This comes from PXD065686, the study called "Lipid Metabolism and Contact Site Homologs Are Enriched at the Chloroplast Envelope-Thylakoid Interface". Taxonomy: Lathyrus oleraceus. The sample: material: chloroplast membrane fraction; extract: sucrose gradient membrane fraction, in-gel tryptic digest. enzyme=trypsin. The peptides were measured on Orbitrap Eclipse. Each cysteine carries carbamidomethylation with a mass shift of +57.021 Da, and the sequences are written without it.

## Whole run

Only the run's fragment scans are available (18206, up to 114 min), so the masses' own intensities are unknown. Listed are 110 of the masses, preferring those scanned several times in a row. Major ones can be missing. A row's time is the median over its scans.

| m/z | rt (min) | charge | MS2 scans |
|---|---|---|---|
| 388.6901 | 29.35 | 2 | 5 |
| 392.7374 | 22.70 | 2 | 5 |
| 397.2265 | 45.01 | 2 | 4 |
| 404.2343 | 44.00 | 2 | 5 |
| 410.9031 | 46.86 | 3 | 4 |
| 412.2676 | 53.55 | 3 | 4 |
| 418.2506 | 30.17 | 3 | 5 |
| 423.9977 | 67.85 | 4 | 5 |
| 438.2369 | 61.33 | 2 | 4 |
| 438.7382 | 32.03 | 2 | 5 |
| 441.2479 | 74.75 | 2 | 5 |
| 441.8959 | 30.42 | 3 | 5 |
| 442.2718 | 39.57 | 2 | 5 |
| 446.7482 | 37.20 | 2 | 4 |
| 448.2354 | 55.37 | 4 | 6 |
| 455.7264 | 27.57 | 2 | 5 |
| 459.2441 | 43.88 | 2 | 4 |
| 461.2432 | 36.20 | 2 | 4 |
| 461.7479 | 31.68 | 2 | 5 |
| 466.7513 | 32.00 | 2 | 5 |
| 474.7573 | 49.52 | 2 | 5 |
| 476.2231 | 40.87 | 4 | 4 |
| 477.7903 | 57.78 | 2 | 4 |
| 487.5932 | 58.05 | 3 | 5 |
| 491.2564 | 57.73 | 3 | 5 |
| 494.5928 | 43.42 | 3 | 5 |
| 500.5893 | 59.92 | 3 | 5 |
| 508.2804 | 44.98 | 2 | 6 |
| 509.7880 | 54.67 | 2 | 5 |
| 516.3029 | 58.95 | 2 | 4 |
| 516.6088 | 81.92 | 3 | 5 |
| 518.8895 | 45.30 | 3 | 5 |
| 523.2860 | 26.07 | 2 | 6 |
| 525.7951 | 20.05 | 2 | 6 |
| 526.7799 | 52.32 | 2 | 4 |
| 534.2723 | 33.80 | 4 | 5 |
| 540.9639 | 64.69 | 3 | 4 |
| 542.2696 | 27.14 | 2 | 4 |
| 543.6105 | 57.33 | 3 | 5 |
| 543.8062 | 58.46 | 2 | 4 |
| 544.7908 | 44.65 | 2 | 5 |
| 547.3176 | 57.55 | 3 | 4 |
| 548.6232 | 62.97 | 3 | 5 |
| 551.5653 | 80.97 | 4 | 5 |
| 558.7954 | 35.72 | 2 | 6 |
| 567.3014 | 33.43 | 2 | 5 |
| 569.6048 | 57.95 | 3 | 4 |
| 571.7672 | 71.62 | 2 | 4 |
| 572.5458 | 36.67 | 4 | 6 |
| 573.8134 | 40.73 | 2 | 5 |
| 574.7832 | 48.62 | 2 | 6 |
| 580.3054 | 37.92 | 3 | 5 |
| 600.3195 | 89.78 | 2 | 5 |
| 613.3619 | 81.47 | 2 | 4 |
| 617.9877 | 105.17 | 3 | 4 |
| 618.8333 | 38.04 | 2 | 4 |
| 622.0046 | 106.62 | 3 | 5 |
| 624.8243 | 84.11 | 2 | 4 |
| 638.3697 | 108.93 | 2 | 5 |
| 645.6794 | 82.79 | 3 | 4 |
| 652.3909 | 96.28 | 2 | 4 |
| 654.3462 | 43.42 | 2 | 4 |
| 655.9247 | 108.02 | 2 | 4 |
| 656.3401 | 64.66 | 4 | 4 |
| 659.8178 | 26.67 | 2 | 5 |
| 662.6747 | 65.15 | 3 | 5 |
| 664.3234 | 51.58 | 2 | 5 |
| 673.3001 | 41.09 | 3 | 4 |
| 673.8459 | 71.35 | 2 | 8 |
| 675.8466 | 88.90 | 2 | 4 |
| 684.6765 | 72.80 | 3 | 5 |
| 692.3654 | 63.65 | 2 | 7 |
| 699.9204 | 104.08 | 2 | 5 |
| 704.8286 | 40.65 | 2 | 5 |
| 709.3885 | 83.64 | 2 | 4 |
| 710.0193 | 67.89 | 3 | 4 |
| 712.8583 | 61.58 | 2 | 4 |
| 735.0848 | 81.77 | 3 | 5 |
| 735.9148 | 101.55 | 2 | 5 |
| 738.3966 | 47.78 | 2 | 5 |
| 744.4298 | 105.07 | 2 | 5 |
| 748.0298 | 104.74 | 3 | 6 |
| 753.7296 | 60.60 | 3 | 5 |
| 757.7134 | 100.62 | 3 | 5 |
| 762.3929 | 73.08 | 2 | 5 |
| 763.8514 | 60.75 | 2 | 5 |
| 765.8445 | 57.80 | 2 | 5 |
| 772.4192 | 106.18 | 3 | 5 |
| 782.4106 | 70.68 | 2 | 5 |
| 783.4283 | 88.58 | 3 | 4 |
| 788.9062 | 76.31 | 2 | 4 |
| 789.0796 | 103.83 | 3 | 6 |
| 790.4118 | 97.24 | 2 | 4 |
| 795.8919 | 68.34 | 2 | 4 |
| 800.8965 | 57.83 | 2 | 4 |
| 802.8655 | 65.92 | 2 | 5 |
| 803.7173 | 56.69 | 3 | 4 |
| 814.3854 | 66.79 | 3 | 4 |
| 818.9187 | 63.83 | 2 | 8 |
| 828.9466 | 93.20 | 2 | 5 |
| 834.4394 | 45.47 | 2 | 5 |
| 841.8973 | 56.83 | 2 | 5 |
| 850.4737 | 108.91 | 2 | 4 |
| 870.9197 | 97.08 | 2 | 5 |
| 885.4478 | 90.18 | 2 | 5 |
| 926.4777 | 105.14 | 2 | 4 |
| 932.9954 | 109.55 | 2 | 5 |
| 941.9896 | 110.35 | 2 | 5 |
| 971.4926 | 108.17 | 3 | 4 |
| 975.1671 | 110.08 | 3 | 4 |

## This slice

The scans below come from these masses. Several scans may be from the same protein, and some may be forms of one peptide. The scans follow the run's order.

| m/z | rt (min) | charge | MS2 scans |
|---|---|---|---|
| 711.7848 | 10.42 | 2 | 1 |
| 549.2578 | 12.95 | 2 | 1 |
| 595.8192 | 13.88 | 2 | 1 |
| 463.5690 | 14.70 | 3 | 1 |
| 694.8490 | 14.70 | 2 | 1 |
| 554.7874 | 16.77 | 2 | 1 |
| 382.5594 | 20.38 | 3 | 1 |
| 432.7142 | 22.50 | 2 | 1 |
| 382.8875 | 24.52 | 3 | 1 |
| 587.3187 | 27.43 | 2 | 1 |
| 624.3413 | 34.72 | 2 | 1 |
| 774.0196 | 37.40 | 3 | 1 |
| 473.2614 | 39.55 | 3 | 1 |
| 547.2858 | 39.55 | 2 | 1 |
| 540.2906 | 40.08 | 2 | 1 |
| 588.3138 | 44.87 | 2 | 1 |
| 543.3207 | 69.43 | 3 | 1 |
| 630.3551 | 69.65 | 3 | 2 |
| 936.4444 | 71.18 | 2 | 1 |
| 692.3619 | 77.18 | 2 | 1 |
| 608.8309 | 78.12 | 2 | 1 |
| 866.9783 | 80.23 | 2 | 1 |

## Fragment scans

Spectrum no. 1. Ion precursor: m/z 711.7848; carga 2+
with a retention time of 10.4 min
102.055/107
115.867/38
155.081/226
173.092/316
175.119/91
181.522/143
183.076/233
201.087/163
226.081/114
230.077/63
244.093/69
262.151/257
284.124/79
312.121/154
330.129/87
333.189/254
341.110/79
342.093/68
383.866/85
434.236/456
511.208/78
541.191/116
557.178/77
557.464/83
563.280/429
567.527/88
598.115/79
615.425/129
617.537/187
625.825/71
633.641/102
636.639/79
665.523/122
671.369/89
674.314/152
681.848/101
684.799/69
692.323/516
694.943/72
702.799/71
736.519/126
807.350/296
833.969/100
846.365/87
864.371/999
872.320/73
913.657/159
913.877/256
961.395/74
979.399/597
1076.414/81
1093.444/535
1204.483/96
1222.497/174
Fragment ions:
102.055,a1
173.092,a2
175.119,y1
183.076,b2-H2O
201.087,b2
226.081,int(EN-H2O)
230.077,int(NN(+0.98))
244.093,int(EN)
262.151,y2
312.121,b3-H2O
330.129,b3
333.189,y3
434.236,y4
541.191,b5-H2O
563.280,y5
674.314,y6-H2O
692.323,y6
807.350,y7
846.365,y8-H2O
864.371,y8
961.395,y9-H2O
979.399,y9
1076.414,y10-NH3
1093.444,y10
1204.483,y11-H2O
Candidate sequences:
#1 EAENN(+0.98)GDEETASR | 99%
From: Uncharacterized protein (KIW84_030279, A0A9D5AZ73)

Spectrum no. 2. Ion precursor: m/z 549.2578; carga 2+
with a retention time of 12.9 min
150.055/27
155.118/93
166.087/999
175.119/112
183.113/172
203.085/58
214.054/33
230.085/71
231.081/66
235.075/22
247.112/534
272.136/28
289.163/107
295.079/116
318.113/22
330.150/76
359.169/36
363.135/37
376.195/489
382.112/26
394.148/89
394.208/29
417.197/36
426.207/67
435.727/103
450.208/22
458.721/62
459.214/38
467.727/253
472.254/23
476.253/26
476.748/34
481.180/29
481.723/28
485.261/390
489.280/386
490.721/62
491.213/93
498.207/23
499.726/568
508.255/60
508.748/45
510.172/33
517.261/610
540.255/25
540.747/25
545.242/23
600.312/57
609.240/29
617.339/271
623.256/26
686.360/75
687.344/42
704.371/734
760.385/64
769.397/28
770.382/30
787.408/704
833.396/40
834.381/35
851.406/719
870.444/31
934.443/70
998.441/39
Fragment ions:
175.119,y1
183.113,b2-CH4SO
235.075,int(M(+15.99)S)
247.112,b2
272.136,y2-NH3
289.163,y2
295.079,int(M(+15.99)M(+15.99))
330.150,b3-CH4SO
359.169,y3-NH3
363.135,int(M(+15.99)SQ)
376.195,y3
382.112,int(M(+15.99)M(+15.99)S)
394.148,b3
394.208,y7-CH4SO++
417.197,y7-H2O++
426.207,y7++
467.727,y8-CH4SO++
472.254,y4-NH3
481.180,b4
489.280,y4
490.721,y8-H2O++
491.213,y8-NH3++
499.726,y8++
510.172,int(M(+15.99)M(+15.99)SQ)
517.261,precursor-CH4SO++
540.255,precursor-H2O++
540.747,precursor-NH3++
545.242,b5-CH4SO
600.312,y5-NH3
609.240,b5
617.339,y5
686.360,y6-H2O
687.344,y6-NH3
704.371,y6
787.408,y7-CH4SO
833.396,y7-H2O
834.381,y7-NH3
851.406,y7
934.443,y8-CH4SO
998.441,y8
Candidate sequences:
#1 VM(+15.99)M(+15.99)SQLSNR | 99%
From: Uncharacterized protein (KIW84_030279, A0A9D5AZ73)

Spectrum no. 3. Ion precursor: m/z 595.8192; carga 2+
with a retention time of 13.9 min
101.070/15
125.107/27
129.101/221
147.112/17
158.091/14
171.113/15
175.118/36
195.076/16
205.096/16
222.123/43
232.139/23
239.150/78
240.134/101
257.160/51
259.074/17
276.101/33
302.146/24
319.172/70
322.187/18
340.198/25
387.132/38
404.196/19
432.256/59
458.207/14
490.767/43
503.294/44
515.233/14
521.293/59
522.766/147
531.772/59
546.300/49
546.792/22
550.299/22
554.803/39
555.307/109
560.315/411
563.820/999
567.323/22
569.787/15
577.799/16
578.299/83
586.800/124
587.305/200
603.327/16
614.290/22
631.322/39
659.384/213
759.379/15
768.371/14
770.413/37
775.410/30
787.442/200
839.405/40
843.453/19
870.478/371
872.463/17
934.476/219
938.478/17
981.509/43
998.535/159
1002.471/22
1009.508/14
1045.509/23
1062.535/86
Fragment ions:
101.070,immonium Q
158.091,y1-NH3
175.118,y1
232.139,y2
239.150,b2-H2O
240.134,b2-NH3
257.160,b2
276.101,int(QM(+15.99))
302.146,y3-NH3
319.172,y3
340.198,b3-CH4SO
404.196,b3
432.256,y4
503.294,y5
515.233,b4-NH3
522.766,y10-H2O++
531.772,y10++
560.315,y6
563.820,precursor-CH4SO++
567.323,b5-CH4SO
587.305,precursor-NH3++
603.327,a5
614.290,b5-NH3
631.322,b5
659.384,y7
759.379,b7
770.413,y8-NH3
787.442,y8
870.478,y9-CH4SO
872.463,b8
934.476,y9
998.535,y10-CH4SO
1045.509,y10-NH3
1062.535,y10
Candidate sequences:
#1 KQM(+15.99)QVGALSGR | 99%
From: Adenine nucleotide transporter bt1 (KIW84_051024, A0A9D4WKY1)

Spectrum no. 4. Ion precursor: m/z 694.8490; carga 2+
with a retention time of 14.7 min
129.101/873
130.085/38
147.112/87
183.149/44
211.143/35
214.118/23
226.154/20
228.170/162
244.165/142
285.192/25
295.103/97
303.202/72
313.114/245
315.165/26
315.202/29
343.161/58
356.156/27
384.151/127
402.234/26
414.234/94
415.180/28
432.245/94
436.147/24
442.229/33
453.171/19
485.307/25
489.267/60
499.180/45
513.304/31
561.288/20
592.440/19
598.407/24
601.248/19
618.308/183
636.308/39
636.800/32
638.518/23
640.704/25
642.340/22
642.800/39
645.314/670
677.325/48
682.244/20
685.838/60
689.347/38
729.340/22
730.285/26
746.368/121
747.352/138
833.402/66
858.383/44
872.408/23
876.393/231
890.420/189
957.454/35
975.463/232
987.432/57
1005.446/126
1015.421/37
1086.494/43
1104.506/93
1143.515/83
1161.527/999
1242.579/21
Fragment ions:
129.101,y1-H2O
130.085,y1-NH3
147.112,y1
211.143,b2-NH3
228.170,b2
285.192,b3
303.202,y3
315.165,int(KGE)
414.234,b4
415.180,int(GEVE)
432.245,y4
485.307,a5
513.304,b5
561.288,y5
618.308,y6
636.308,y12-H2O++
636.800,y12-NH3++
642.340,b6
645.314,y12++
685.838,precursor-H2O++
729.340,y7-H2O
747.352,y7
858.383,y8-H2O
876.393,y8
957.454,b9
975.463,y9
1086.494,b10
1104.506,y10
1143.515,b11
1161.527,y11
1242.579,b12
Candidate sequences:
#1 VKGEVEEGEEGVK | 99%
From: Adenine nucleotide transporter bt1 (KIW84_051024, A0A9D4WKY1)

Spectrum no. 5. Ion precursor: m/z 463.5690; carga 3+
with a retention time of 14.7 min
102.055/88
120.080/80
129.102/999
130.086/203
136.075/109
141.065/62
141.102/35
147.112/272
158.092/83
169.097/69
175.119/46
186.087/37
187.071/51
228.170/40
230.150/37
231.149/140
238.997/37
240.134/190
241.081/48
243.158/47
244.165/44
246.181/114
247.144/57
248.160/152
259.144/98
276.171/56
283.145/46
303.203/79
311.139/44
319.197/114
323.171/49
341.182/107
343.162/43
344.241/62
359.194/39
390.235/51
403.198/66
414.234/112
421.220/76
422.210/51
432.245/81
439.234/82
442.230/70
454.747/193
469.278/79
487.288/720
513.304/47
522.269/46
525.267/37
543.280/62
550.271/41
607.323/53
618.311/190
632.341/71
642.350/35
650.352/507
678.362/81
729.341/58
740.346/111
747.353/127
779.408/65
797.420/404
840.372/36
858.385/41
Same neutral mass as scan 4, in a different charge state and at about the same time. Recurring here: that scan's b4, b5, b6, y1, y3, y4, y6 and y7.
Fragment ions:
102.055,immonium E
129.102,y1-H2O
130.086,y1-NH3
147.112,y1
228.170,b2
246.181,y2
303.203,y3
414.234,b4
432.245,y4
513.304,b5
543.280,y5-H2O
618.311,y6
642.350,b6
729.341,y7-H2O
747.353,y7
858.385,y8-H2O
Candidate sequences:
#1 VKGEVEEGEEGVK | 99%
From: Adenine nucleotide transporter bt1 (KIW84_051024, A0A9D4WKY1)
Apparently also in the isolation window: KFYPAATK, charge 2, m/z 463.26; its peaks: y2 248.160, b2 276.171, y3 319.197, y4 390.235, b3 439.234, y5 487.288, b5 607.323, y6 650.352, b6 678.362, b7 779.408, y7 797.420

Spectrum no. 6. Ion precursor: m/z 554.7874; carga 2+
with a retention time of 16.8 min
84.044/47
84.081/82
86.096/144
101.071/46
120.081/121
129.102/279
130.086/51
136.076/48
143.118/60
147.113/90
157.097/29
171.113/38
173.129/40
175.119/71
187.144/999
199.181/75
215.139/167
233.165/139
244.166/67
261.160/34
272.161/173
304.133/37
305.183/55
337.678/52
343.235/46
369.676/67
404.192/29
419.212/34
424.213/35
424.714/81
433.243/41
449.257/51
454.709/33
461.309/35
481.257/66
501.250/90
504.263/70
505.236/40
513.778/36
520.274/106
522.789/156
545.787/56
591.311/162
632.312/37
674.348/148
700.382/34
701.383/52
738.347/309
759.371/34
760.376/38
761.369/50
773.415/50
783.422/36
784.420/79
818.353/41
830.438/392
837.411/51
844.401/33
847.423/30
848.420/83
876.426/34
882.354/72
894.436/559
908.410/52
Fragment ions:
84.044,immonium Q-NH3
84.081,immonium K-NH3
86.096,immonium L/I
101.071,immonium Q
129.102,y1-H2O
130.086,y1-NH3
143.118,int(LG-CO)
147.113,y1
157.097,int(GV)
171.113,int(LG)
187.144,a2
215.139,b2
244.166,a3
272.161,b3
304.133,int(GVM(+15.99))
305.183,y3
337.678,y7-CH4SO++
369.676,y7++
419.212,y8++
433.243,y4
504.263,y10++
520.274,y5
522.789,precursor-CH4SO++
545.787,precursor-H2O++
591.311,y6
674.348,y7-CH4SO
738.347,y7
773.415,y8-CH4SO
830.438,y9-CH4SO
837.411,y8
876.426,y9-H2O
894.436,y9
Candidate sequences:
#1 TLGVM(+15.99)ASQGTK | 99%
From: Protein DJ-1 C (KIW84_073214, A0A9D4VNJ2)

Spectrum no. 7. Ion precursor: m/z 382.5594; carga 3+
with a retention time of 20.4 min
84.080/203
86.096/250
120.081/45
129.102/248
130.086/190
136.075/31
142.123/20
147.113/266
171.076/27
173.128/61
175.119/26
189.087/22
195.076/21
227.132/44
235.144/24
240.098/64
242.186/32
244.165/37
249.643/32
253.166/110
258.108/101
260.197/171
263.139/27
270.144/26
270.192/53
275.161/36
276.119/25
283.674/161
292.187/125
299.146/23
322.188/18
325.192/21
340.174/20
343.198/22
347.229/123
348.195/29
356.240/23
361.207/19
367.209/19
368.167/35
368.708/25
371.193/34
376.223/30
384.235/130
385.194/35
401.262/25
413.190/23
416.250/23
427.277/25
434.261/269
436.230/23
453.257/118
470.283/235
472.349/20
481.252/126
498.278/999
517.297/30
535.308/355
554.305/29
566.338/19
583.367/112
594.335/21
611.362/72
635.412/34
Fragment ions:
84.080,immonium K-NH3
86.096,immonium L/I
129.102,y1-H2O
130.086,y1-NH3
147.113,y1
171.076,int(TS-H2O)
189.087,int(TS)
242.186,y2-H2O
249.643,b4++
253.166,b2-NH3
258.108,int(TSS-H2O)
260.197,y2
270.192,b2
276.119,int(TSS)
347.229,y3
348.195,b6-NH3++
356.240,a3
367.209,b3-NH3
384.235,b3
385.194,int(RNN)
416.250,y4-H2O
434.261,y4
470.283,a4
481.252,b4-NH3
498.278,b4
517.297,y5-H2O
535.308,y5
583.367,a5
594.335,b5-NH3
611.362,b5
Candidate sequences:
#1 IRNNLTSSLK | 99%
From: dihydrolipoyl dehydrogenase (KIW84_040884, A0A9D4X8H0)

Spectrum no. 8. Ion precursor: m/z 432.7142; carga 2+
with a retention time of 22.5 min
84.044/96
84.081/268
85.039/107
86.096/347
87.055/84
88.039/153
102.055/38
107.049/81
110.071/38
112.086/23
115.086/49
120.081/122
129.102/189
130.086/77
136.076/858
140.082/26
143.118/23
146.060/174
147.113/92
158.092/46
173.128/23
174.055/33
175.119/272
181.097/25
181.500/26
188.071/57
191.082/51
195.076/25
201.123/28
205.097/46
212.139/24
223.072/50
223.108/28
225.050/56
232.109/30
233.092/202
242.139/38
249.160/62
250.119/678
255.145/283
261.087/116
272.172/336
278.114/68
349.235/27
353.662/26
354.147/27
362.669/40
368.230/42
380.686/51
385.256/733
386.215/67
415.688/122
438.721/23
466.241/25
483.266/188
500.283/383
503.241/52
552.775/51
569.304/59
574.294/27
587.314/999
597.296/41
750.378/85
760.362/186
Fragment ions:
86.096,immonium L/I
87.055,a1
88.039,immonium D
112.086,immonium R-NH3
136.076,immonium Y
158.092,y1-NH3
175.119,y1
250.119,a2
255.145,y2-NH3
261.087,b2-NH3
272.172,y2
278.114,b2
368.230,y3-NH3
385.256,y3
500.283,y4
569.304,y5-H2O
587.314,y5
750.378,y6
Candidate sequences:
#1 NYSDLPR | 99%
From: Adenylosuccinate synthetase, chloroplastic (PURA, A0A9D5AYP6)

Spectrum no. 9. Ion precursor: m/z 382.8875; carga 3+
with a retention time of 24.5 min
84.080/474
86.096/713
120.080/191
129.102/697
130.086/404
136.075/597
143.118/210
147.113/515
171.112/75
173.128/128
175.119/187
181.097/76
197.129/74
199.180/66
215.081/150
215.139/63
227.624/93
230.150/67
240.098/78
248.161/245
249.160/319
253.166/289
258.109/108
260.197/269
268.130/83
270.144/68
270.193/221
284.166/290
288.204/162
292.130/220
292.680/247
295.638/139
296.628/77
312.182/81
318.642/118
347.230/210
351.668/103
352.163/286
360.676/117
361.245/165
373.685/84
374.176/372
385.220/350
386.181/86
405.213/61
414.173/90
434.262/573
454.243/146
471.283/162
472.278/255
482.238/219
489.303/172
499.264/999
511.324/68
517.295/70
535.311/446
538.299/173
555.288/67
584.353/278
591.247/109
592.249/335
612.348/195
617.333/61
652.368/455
Against scan 7, the neutral mass is about 0.98 Da heavier. Recurring here: scan 7's b2, y1, y2, y3, y4 and y5. Shifted by that mass: that scan's b3 to 385.220, b4 to 499.264, b5 to 612.348.
Fragment ions:
84.080,immonium K-NH3
86.096,immonium L/I
129.102,y1-H2O
130.086,y1-NH3
147.113,y1
253.166,b2-NH3
260.197,y2
270.193,b2
347.230,y3
385.220,b3
386.181,int(RN(+0.98)N)
434.262,y4
482.238,b4-NH3
499.264,b4
535.311,y5
584.353,a5
612.348,b5
Candidate sequences:
#1 IRN(+0.98)NLTSSLK | 80%
#2 IRNN(+0.98)LTSSLK | 20%
The peaks do not settle the modification site.
From: dihydrolipoyl dehydrogenase (KIW84_040884, A0A9D4X8H0)

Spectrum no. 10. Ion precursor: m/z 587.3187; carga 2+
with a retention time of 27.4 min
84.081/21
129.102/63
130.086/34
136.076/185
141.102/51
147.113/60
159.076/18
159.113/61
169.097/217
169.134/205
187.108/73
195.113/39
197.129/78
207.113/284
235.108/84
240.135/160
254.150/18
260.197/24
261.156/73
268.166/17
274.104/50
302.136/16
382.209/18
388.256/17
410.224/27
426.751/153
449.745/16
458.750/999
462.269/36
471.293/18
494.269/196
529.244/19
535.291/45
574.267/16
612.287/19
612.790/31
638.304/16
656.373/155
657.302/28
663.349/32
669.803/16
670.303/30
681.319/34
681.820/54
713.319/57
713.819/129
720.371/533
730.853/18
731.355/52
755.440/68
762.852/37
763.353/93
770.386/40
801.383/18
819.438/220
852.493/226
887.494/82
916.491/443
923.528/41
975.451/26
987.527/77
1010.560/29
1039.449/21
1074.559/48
Fragment ions:
84.081,immonium K-NH3
129.102,y1-H2O
130.086,y1-NH3
147.113,y1
159.076,int(SA)
159.113,a2
169.097,b2-H2O
169.134,int(PV-CO)
187.108,b2
197.129,int(PV)
240.135,b3-H2O
254.150,int(PVG)
260.197,y2
268.166,int(APV)
382.209,int(PVGQ)
388.256,y3
410.224,y7++
426.751,y8-CH4SO++
458.750,y8++
462.269,y9-CH4SO++
471.293,y4-CH4SO
494.269,y9++
529.244,int(PVGQM(+15.99))
535.291,y4
656.373,y6-CH4SO
657.302,int(PVGQM(+15.99)Q)
663.349,y5
720.371,y6
755.440,y7-CH4SO
819.438,y7
852.493,y8-CH4SO
916.491,y8
923.528,y9-CH4SO
987.527,y9
1010.560,y10-CH4SO
1074.559,y10
Candidate sequences:
#1 VSAPVGQM(+15.99)QLK | 99%
From: glutamate synthase (ferredoxin) (KIW84_032656, A0A9D4XTP6)

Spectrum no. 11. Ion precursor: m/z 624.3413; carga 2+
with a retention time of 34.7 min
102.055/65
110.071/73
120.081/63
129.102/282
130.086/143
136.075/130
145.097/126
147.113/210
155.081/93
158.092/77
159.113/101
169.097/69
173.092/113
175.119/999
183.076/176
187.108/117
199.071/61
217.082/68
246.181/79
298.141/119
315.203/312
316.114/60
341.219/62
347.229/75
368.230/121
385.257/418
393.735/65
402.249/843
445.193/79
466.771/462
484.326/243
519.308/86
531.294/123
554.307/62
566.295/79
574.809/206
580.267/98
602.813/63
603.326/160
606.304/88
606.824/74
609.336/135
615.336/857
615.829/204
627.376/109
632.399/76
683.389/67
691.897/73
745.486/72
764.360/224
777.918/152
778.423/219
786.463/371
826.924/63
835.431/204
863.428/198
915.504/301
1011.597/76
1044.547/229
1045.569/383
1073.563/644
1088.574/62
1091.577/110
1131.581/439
Fragment ions:
102.055,immonium E
136.075,immonium Y
158.092,y1-NH3
159.113,a2
169.097,b2-H2O
175.119,y1
187.108,b2
199.071,int(SE-H2O)
217.082,int(SE)
298.141,b3-H2O
368.230,y3-NH3
385.257,y3
393.735,y6-NH3++
402.249,y6++
445.193,b4
466.771,y7++
484.326,y4
531.294,y8++
566.295,y9-NH3++
574.809,y9++
615.336,precursor-H2O++
615.829,precursor-NH3++
764.360,b6
786.463,y6-NH3
835.431,a7
863.428,b7
915.504,y7-NH3
1044.547,y8-NH3
1045.569,a9
1073.563,b9
1131.581,y9-NH3
Candidate sequences:
#1 VSEEYRVPLR | 99%
From: Small ribosomal subunit protein uS9c (KIW84_060255, A0A9D4W0X8)

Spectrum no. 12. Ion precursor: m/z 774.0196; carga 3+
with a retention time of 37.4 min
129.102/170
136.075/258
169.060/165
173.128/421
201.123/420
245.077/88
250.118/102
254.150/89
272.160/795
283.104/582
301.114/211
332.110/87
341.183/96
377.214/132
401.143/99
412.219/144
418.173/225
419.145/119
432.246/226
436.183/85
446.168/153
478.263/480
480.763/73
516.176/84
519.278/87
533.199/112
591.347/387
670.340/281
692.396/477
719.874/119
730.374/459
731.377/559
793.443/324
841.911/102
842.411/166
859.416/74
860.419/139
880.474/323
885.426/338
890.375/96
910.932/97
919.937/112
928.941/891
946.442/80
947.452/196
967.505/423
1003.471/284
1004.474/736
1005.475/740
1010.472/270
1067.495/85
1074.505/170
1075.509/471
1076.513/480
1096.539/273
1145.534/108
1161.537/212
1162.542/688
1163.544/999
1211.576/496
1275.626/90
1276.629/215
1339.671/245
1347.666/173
Fragment ions:
136.075,immonium Y
169.060,b2-H2O
245.077,int(DE)
283.104,b3-H2O
301.114,b3
332.110,int(SDE)
377.214,y3
446.168,b4-H2O
478.263,y4
533.199,b5-H2O
591.347,y5
670.340,y12++
692.396,y6
719.874,y13++
793.443,y7
841.911,y15++
842.411,y15++ isotope
880.474,y8
885.426,y16++
919.937,y17-H2O++
928.941,y17++
967.505,y9
1010.472,y18++
1067.495,y19++
1211.576,y11
1339.671,y12
Candidate sequences:
#1 EGNYSSDEVKDESSTTLTTTR | 99%
From: Band 7 domain-containing protein (KIW84_052216, A0A9D5AEM3)
Apparently also in the isolation window: SLALSAGSEPNSPTSK, charge 2, m/z 773.39; its peaks: b2 201.123, b3 272.160, y4 432.246, y5 519.278, y7 730.374, y8 859.416, y9 946.442, y10 1003.471, y11 1074.505, y12 1161.537

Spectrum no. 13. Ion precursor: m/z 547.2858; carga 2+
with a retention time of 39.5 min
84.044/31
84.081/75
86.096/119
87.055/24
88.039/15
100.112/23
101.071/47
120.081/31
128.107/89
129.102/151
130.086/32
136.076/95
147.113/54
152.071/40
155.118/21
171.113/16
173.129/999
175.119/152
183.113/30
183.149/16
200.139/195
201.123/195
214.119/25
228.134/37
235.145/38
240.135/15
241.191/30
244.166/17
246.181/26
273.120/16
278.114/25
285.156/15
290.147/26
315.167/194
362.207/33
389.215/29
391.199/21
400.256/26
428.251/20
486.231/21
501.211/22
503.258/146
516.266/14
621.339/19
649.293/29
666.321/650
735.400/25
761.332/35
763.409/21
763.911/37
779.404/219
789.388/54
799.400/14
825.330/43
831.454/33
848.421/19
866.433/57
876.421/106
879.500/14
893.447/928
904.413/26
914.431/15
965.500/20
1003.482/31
Fragment ions:
86.096,immonium L/I
87.055,immonium N
88.039,immonium D
136.076,immonium Y
173.129,a2
175.119,y1
183.113,b2-H2O
200.139,int(NI-CO)
201.123,b2
214.119,int(VN)
228.134,int(NI)
273.120,y2-NH3
278.114,int(YN)
290.147,y2
315.167,b3
389.215,y3
391.199,int(NIY)
400.256,a4
428.251,b4
486.231,y4-NH3
503.258,y4
649.293,y5-NH3
666.321,y5
779.404,y6
876.421,y7-NH3
893.447,y7
Candidate sequences:
#1 TVNIYNVDR | 99%
From: glutamate synthase (ferredoxin) (KIW84_032656, A0A9D4XTP6)

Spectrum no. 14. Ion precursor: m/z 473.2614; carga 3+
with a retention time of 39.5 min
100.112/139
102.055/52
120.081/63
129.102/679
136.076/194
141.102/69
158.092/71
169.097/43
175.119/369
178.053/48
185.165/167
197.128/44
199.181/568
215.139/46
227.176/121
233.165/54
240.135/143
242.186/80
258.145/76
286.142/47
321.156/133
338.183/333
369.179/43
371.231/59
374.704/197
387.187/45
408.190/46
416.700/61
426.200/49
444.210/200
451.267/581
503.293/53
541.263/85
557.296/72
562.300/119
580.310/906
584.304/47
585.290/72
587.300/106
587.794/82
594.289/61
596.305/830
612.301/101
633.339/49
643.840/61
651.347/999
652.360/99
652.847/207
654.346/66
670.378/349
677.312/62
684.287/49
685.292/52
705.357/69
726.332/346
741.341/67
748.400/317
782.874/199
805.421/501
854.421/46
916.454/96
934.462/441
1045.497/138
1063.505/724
Fragment ions:
102.055,immonium E
136.076,immonium Y
141.102,int(PA-CO)
158.092,y1-NH3
169.097,int(PA)
175.119,y1
199.181,a2
227.176,b2
240.135,int(KE-H2O)
242.186,int(IK)
258.145,int(KE)
321.156,y2-NH3
338.183,y2
369.179,int(KEE-H2O)
371.231,int(IKE)
374.704,y6++
387.187,int(KEE)
444.210,int(KEEG)
451.267,y3
562.300,y4-H2O
580.310,y4
587.300,y10-H2O++
587.794,y10-NH3++
596.305,y10++
633.339,y5-H2O
643.840,y11-H2O++
651.347,y5
652.847,y11++
670.378,b6
748.400,y6
805.421,y7
916.454,y8-H2O
934.462,y8
1045.497,y9-H2O
1063.505,y9
Candidate sequences:
#1 IIKEEGPAELYR | 99%
From: Adenine nucleotide transporter bt1 (KIW84_051024, A0A9D4WKY1)

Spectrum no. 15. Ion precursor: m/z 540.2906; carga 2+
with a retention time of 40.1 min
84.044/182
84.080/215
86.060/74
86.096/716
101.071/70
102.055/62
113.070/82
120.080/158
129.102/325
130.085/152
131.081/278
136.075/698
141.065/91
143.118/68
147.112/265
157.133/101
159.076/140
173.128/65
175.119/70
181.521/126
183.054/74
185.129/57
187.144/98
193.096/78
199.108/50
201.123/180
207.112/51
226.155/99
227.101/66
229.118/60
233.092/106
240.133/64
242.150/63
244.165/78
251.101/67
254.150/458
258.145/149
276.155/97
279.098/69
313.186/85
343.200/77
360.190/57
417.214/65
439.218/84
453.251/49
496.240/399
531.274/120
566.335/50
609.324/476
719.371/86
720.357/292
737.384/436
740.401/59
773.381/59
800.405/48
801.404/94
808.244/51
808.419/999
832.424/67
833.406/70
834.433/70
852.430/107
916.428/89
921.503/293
Fragment ions:
84.044,immonium E-H2O
84.080,immonium K-NH3
86.096,immonium L/I
101.071,immonium Q
102.055,immonium E
129.102,y1-H2O
130.085,y1-NH3
131.081,a2
136.075,immonium Y
141.065,b2-H2O
147.112,y1
157.133,int(LA-CO)
159.076,b2
185.129,int(LA)
242.150,int(QL)
244.165,a3
254.150,b3-H2O
258.145,y2-H2O
276.155,y2
313.186,int(LAQ)
343.200,b4
360.190,y6-H2O++
439.218,y3
496.240,y4
609.324,y5
719.371,y6-H2O
720.357,y6-NH3
737.384,y6
808.419,y7
921.503,y8
Candidate sequences:
#1 GTLAQLGYEK | 99%
From: glutamate synthase (ferredoxin) (KIW84_032656, A0A9D4XTP6)

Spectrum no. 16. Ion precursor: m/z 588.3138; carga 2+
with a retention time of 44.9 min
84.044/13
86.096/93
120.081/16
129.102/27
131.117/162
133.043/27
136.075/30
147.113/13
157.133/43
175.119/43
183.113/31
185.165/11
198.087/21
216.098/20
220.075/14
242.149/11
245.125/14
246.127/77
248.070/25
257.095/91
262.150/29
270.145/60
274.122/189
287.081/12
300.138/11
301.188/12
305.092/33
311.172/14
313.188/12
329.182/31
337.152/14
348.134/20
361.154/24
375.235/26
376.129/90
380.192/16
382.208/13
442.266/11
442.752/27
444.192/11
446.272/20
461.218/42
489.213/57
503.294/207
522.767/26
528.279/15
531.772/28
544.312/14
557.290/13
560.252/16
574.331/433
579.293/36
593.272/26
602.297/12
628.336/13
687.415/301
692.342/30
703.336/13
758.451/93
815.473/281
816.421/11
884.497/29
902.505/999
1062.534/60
Fragment ions:
86.096,immonium L/I
133.043,immonium C(cam)
175.119,y1
198.087,int(SGA-H2O)
216.098,int(SGA)
220.075,int(CS-CO)
242.149,int(GAI)
245.125,y2-NH3
246.127,a2
248.070,int(CS)
262.150,y2
274.122,b2
287.081,int(CSG-H2O)
305.092,int(CSG)
313.188,int(GAIA)
329.182,int(SGAI)
361.154,b3
375.235,y3
376.129,int(CSGA)
442.752,y10-H2O++
446.272,y4
461.218,a5
489.213,b5
503.294,y5
522.767,y11-H2O++
531.772,y11++
574.331,y6
602.297,b6
687.415,y7
758.451,y8
815.473,y9
884.497,y10-H2O
902.505,y10
1062.534,y11
Candidate sequences:
#1 LCSGAIAGAISR | 99%
From: Adenine nucleotide transporter bt1 (KIW84_051024, A0A9D4WKY1)

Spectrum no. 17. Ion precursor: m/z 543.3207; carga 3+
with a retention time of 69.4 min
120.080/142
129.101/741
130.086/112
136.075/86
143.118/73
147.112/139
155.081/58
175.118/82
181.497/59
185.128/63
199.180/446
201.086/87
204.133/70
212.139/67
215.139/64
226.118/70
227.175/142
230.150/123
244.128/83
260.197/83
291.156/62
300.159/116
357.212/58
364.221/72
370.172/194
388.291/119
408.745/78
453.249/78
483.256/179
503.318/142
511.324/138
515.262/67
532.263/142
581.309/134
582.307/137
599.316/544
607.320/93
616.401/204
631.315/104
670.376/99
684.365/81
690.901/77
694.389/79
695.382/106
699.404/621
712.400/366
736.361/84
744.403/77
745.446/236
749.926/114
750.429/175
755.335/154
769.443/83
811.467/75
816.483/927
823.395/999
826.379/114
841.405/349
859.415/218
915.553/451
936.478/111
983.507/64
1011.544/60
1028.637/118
Fragment ions: none
Candidate sequences: unassigned
Seems to contain ions of: KTPGSQIVAELDKLK, charge 3, m/z 542.99; its peaks: y1 147.112, b2 230.150, y2 260.197, y3 388.291, y4 503.318, b6 599.316, y5 616.401, b7 712.400, y6 745.446, b8 811.467, y7 816.483, y8 915.553, b10 1011.544, y9 1028.637

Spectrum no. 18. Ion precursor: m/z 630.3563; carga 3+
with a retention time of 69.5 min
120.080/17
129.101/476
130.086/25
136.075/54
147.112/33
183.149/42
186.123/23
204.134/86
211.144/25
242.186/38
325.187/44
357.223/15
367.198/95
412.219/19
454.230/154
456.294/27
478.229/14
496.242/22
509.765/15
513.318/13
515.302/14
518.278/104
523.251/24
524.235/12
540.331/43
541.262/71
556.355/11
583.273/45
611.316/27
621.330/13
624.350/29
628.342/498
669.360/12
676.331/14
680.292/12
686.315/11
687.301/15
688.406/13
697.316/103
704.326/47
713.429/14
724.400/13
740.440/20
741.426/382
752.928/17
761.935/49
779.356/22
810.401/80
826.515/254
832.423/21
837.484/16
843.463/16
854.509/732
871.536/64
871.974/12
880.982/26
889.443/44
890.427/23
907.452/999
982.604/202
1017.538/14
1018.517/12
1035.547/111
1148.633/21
Fragment ions:
129.101,y1-H2O
130.086,y1-NH3
136.075,immonium Y
147.112,y1
183.149,int(PL-CO)
186.123,y2-H2O
204.134,y2
211.144,int(PL)
242.186,int(LK)
325.187,int(PLN)
357.223,b3
367.198,y3
412.219,int(PLNS)
454.230,y8++
456.294,b4
478.229,y4-H2O
496.242,y4
509.765,y9-NH3++
513.318,b5
518.278,y9++
540.331,b10++
541.262,int(PLNSE)
583.273,y5
611.316,b6-NH3
624.350,precursor-H2O+++
628.342,b6
680.292,y6-NH3
688.406,b13-H2O++
697.316,y6
704.326,int(PLNSEY)
713.429,a7
724.400,b7-NH3
741.426,b7
752.928,b14-H2O++
761.935,b14++
810.401,y7
826.515,a8
837.484,b8-NH3
843.463,b15++
854.509,b8
871.974,b16++
889.443,y8-H2O
890.427,y8-NH3
907.452,y8
982.604,b9
1017.538,y9-H2O
1018.517,y9-NH3
1035.547,y9
1148.633,y10
Candidate sequences:
#1 RTVVGDLLKPLNSEYGK | 99%
From: Photosystem II reaction center protein H (psbH, D5MAL9)

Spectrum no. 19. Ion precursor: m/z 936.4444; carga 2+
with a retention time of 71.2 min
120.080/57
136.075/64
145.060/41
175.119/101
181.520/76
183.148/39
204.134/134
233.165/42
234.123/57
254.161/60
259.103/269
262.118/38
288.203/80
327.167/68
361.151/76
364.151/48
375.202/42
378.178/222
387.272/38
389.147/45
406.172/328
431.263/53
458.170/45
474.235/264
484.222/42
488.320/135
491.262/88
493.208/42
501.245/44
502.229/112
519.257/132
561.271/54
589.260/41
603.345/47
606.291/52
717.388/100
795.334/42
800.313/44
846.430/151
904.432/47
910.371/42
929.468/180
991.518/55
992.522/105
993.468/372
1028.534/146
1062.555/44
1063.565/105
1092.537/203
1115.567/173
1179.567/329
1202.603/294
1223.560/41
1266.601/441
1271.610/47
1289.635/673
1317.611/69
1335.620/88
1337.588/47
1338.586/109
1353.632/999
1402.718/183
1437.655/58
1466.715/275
Fragment ions:
120.080,immonium F
145.060,b2
175.119,y1
234.123,int(NF-CO)
259.103,b3
262.118,int(NF)
288.203,y2
375.202,int(NFL)
378.178,a4
387.272,y3
389.147,b4-NH3
406.172,b4
488.320,y4
491.262,a5
501.245,b5-H2O
502.229,b5-NH3
519.257,b5
589.260,b6-NH3
603.345,y5
606.291,b6
717.388,y6
846.430,y7
929.468,y8-CH4SO
993.468,y8
1028.534,y9-CH4SO
1092.537,y9
1115.567,y10-CH4SO
1179.567,y10
1202.603,y11-CH4SO
1266.601,y11
1289.635,y12-CH4SO
1335.620,y12-H2O
1353.632,y12
1402.718,y13-CH4SO
1466.715,y13
Candidate sequences:
#1 SGNFLSSSVM(+15.99)ENDTVLR | 99%
From: glutamate synthase (ferredoxin) (KIW84_032656, A0A9D4XTP6)

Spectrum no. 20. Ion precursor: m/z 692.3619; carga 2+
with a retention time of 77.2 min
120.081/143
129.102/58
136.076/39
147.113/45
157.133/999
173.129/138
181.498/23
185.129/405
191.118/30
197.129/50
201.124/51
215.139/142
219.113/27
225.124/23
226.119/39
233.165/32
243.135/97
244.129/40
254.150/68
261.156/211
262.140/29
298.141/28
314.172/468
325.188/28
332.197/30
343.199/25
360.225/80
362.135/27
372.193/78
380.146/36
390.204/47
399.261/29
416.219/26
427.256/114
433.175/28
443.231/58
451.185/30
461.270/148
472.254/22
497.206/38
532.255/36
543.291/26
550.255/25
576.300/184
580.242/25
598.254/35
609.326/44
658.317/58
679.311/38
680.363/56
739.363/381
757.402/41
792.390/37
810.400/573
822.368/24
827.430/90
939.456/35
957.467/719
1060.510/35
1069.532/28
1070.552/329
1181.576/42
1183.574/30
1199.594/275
Fragment ions:
120.081,immonium F
129.102,y1-H2O
136.076,immonium Y
147.113,y1
157.133,a2
173.129,int(TV-CO)
185.129,b2
191.118,int(FA-CO)
201.124,int(TV)
215.139,int(IE-CO)
219.113,int(FA)
225.124,int(IE-H2O)
243.135,int(IE)
244.129,y2-NH3
261.156,y2
314.172,b3
332.197,int(LFA)
343.199,y3-NH3
360.225,y3
362.135,int(YDT-H2O)
372.193,int(ELF-H2O)
380.146,int(YDT)
390.204,int(ELF)
399.261,a4
427.256,b4
451.185,int(AYDT)
461.270,y4
497.206,int(FAYD)
576.300,y5
739.363,y6
792.390,y7-H2O
810.400,y7
939.456,y8-H2O
957.467,y8
1070.552,y9
1181.576,y10-H2O
1199.594,y10
Candidate sequences:
#1 AIELFAYDTVNK | 99%
From: Adenine nucleotide transporter bt1 (KIW84_051024, A0A9D4WKY1)

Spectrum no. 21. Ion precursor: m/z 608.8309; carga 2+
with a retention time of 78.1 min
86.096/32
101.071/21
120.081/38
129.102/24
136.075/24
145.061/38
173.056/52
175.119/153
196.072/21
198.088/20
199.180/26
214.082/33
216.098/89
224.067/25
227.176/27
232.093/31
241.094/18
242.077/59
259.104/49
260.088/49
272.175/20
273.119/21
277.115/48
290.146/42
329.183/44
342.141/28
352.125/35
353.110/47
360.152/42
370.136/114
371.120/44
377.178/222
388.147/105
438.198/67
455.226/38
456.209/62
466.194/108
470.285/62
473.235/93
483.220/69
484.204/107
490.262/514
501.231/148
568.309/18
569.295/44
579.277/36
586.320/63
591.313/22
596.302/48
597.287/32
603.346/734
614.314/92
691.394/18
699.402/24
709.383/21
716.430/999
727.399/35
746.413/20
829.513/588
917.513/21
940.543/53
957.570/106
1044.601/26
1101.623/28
Fragment ions:
86.096,immonium L/I
101.071,immonium Q
145.061,a2
173.056,b2
175.119,y1
198.088,int(SQ-H2O)
199.180,int(LL-CO)
216.098,int(SQ)
227.176,int(LL)
232.093,a3
242.077,b3-H2O
260.088,b3
273.119,y2-NH3
290.146,y2
329.183,int(SQL)
360.152,y3-NH3
370.136,b4-H2O
371.120,b4-NH3
377.178,y3
388.147,b4
470.285,y8-H2O++
473.235,y4-NH3
483.220,b5-H2O
484.204,b5-NH3
490.262,y4
501.231,b5
586.320,y5-NH3
596.302,b6-H2O
597.287,b6-NH3
603.346,y5
614.314,b6
699.402,y6-NH3
709.383,b7-H2O
716.430,y6
727.399,b7
829.513,y7
940.543,y8-NH3
957.570,y8
1044.601,y9
1101.623,y10
Candidate sequences:
#1 N(+0.98)GSQLLILSDR | 99%
From: glutamate synthase (ferredoxin) (KIW84_032656, A0A9D4XTP6)

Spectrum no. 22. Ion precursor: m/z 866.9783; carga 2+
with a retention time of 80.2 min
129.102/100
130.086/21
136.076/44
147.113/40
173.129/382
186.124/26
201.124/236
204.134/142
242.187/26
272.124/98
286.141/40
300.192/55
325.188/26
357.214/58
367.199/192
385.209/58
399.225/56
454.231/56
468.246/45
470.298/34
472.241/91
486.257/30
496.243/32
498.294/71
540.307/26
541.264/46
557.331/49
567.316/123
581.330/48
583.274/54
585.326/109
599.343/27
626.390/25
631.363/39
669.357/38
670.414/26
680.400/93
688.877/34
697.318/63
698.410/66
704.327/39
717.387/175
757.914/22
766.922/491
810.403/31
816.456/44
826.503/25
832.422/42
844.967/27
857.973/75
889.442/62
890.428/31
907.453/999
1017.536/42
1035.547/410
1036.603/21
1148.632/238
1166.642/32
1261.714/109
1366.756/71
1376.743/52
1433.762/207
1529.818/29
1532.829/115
Relative to scan 18, this peptide measures about 156.11 Da lighter. Recurring here: that scan's y4, y5, y6, y7, y8, y8++, y9 and y10. Moved by the same mass: scan 18's b3 to 201.124 (b2 here), b4 to 300.192 (b3 here), b5 to 357.214 (b4 here), b6 to 472.241 (b5 here), b7 to 585.326 (b6 here).
Fragment ions:
129.102,y1-H2O
130.086,y1-NH3
136.076,immonium Y
147.113,y1
173.129,a2
186.124,y2-H2O
201.124,b2
204.134,y2
242.187,int(LK)
272.124,int(VGD)
286.141,int(GDL)
300.192,b3
325.188,int(PLN)
357.214,b4
367.199,y3
385.209,int(VGDL)
399.225,int(GDLL)
454.231,y8++
470.298,int(DLLK)
472.241,b5
496.243,y4
541.264,int(PLNSE)
557.331,a6
567.316,b6-H2O
583.274,y5
585.326,b6
631.363,y11++
670.414,a7
680.400,b7-H2O
688.877,y12++
697.318,y6
698.410,b7
704.327,int(PLNSEY)
717.387,y13++
757.914,y14-H2O++
766.922,y14++
810.403,y7
816.456,y15++
826.503,b8
857.973,precursor-H2O++
889.442,y8-H2O
890.428,y8-NH3
907.453,y8
1017.536,y9-H2O
1035.547,y9
1148.632,y10
1261.714,y11
1366.756,b13
1376.743,y12
1433.762,y13
1529.818,b14
1532.829,y14
Candidate sequences:
#1 TVVGDLLKPLNSEYGK | 99%
From: Photosystem II reaction center protein H (psbH, D5MAL9)

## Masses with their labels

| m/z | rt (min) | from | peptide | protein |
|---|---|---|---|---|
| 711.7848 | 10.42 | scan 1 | EAENN(+0.98)GDEETASR | Uncharacterized protein (A0A9D5AZ73) |
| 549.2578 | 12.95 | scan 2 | VM(+15.99)M(+15.99)SQLSNR | Uncharacterized protein (A0A9D5AZ73) |
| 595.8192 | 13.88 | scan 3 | KQM(+15.99)QVGALSGR | Adenine nucleotide transporter bt1 (A0A9D4WKY1) |
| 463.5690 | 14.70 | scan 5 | VKGEVEEGEEGVK | Adenine nucleotide transporter bt1 (A0A9D4WKY1) |
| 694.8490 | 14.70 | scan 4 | VKGEVEEGEEGVK | Adenine nucleotide transporter bt1 (A0A9D4WKY1) |
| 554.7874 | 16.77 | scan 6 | TLGVM(+15.99)ASQGTK | Protein DJ-1 C (A0A9D4VNJ2) |
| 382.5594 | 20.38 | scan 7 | IRNNLTSSLK | dihydrolipoyl dehydrogenase (A0A9D4X8H0) |
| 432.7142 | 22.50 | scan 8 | NYSDLPR | PURA |
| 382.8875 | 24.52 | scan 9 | IRN(+0.98)NLTSSLK (site uncertain) | dihydrolipoyl dehydrogenase (A0A9D4X8H0) |
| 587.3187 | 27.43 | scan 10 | VSAPVGQM(+15.99)QLK | glutamate synthase (ferredoxin) (A0A9D4XTP6) |
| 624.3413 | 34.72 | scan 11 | VSEEYRVPLR | Small ribosomal subunit protein uS9c (A0A9D4W0X8) |
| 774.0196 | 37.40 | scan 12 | EGNYSSDEVKDESSTTLTTTR | Band 7 domain-containing protein (A0A9D5AEM3) |
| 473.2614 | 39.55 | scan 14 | IIKEEGPAELYR | Adenine nucleotide transporter bt1 (A0A9D4WKY1) |
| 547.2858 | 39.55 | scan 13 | TVNIYNVDR | glutamate synthase (ferredoxin) (A0A9D4XTP6) |
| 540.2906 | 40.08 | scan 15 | GTLAQLGYEK | glutamate synthase (ferredoxin) (A0A9D4XTP6) |
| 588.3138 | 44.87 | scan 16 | LCSGAIAGAISR | Adenine nucleotide transporter bt1 (A0A9D4WKY1) |
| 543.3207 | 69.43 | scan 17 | unassigned | - |
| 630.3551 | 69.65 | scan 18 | RTVVGDLLKPLNSEYGK | psbH |
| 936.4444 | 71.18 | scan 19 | SGNFLSSSVM(+15.99)ENDTVLR | glutamate synthase (ferredoxin) (A0A9D4XTP6) |
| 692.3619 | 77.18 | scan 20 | AIELFAYDTVNK | Adenine nucleotide transporter bt1 (A0A9D4WKY1) |
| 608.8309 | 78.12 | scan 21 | N(+0.98)GSQLLILSDR | glutamate synthase (ferredoxin) (A0A9D4XTP6) |
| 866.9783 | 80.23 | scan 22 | TVVGDLLKPLNSEYGK | psbH |

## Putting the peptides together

- Scans 1 and 2: 2 peptides of Uncharacterized protein (KIW84_030279, A0A9D5AZ73). These scans cover residues 153-165 and 173-181 of its 347 residues.
- Scans 3, 4, 5, 14, 16 and 20: 5 peptides of Adenine nucleotide transporter bt1 (KIW84_051024, A0A9D4WKY1). These scans cover residues 83-95, 117-128, 182-193, 252-263 and 327-337 of its 395 residues.
- Scans 10, 13, 15, 19 and 21: 5 peptides of glutamate synthase (ferredoxin) (KIW84_032656, A0A9D4XTP6). These scans cover residues 532-548, 699-709, 1277-1286, 1364-1372 and 1546-1556 of its 1616 residues.
- Scans 18 and 22: 2 peptides of Photosystem II reaction center protein H (psbH, D5MAL9). These scans cover residues 16-32 of its 73 residues.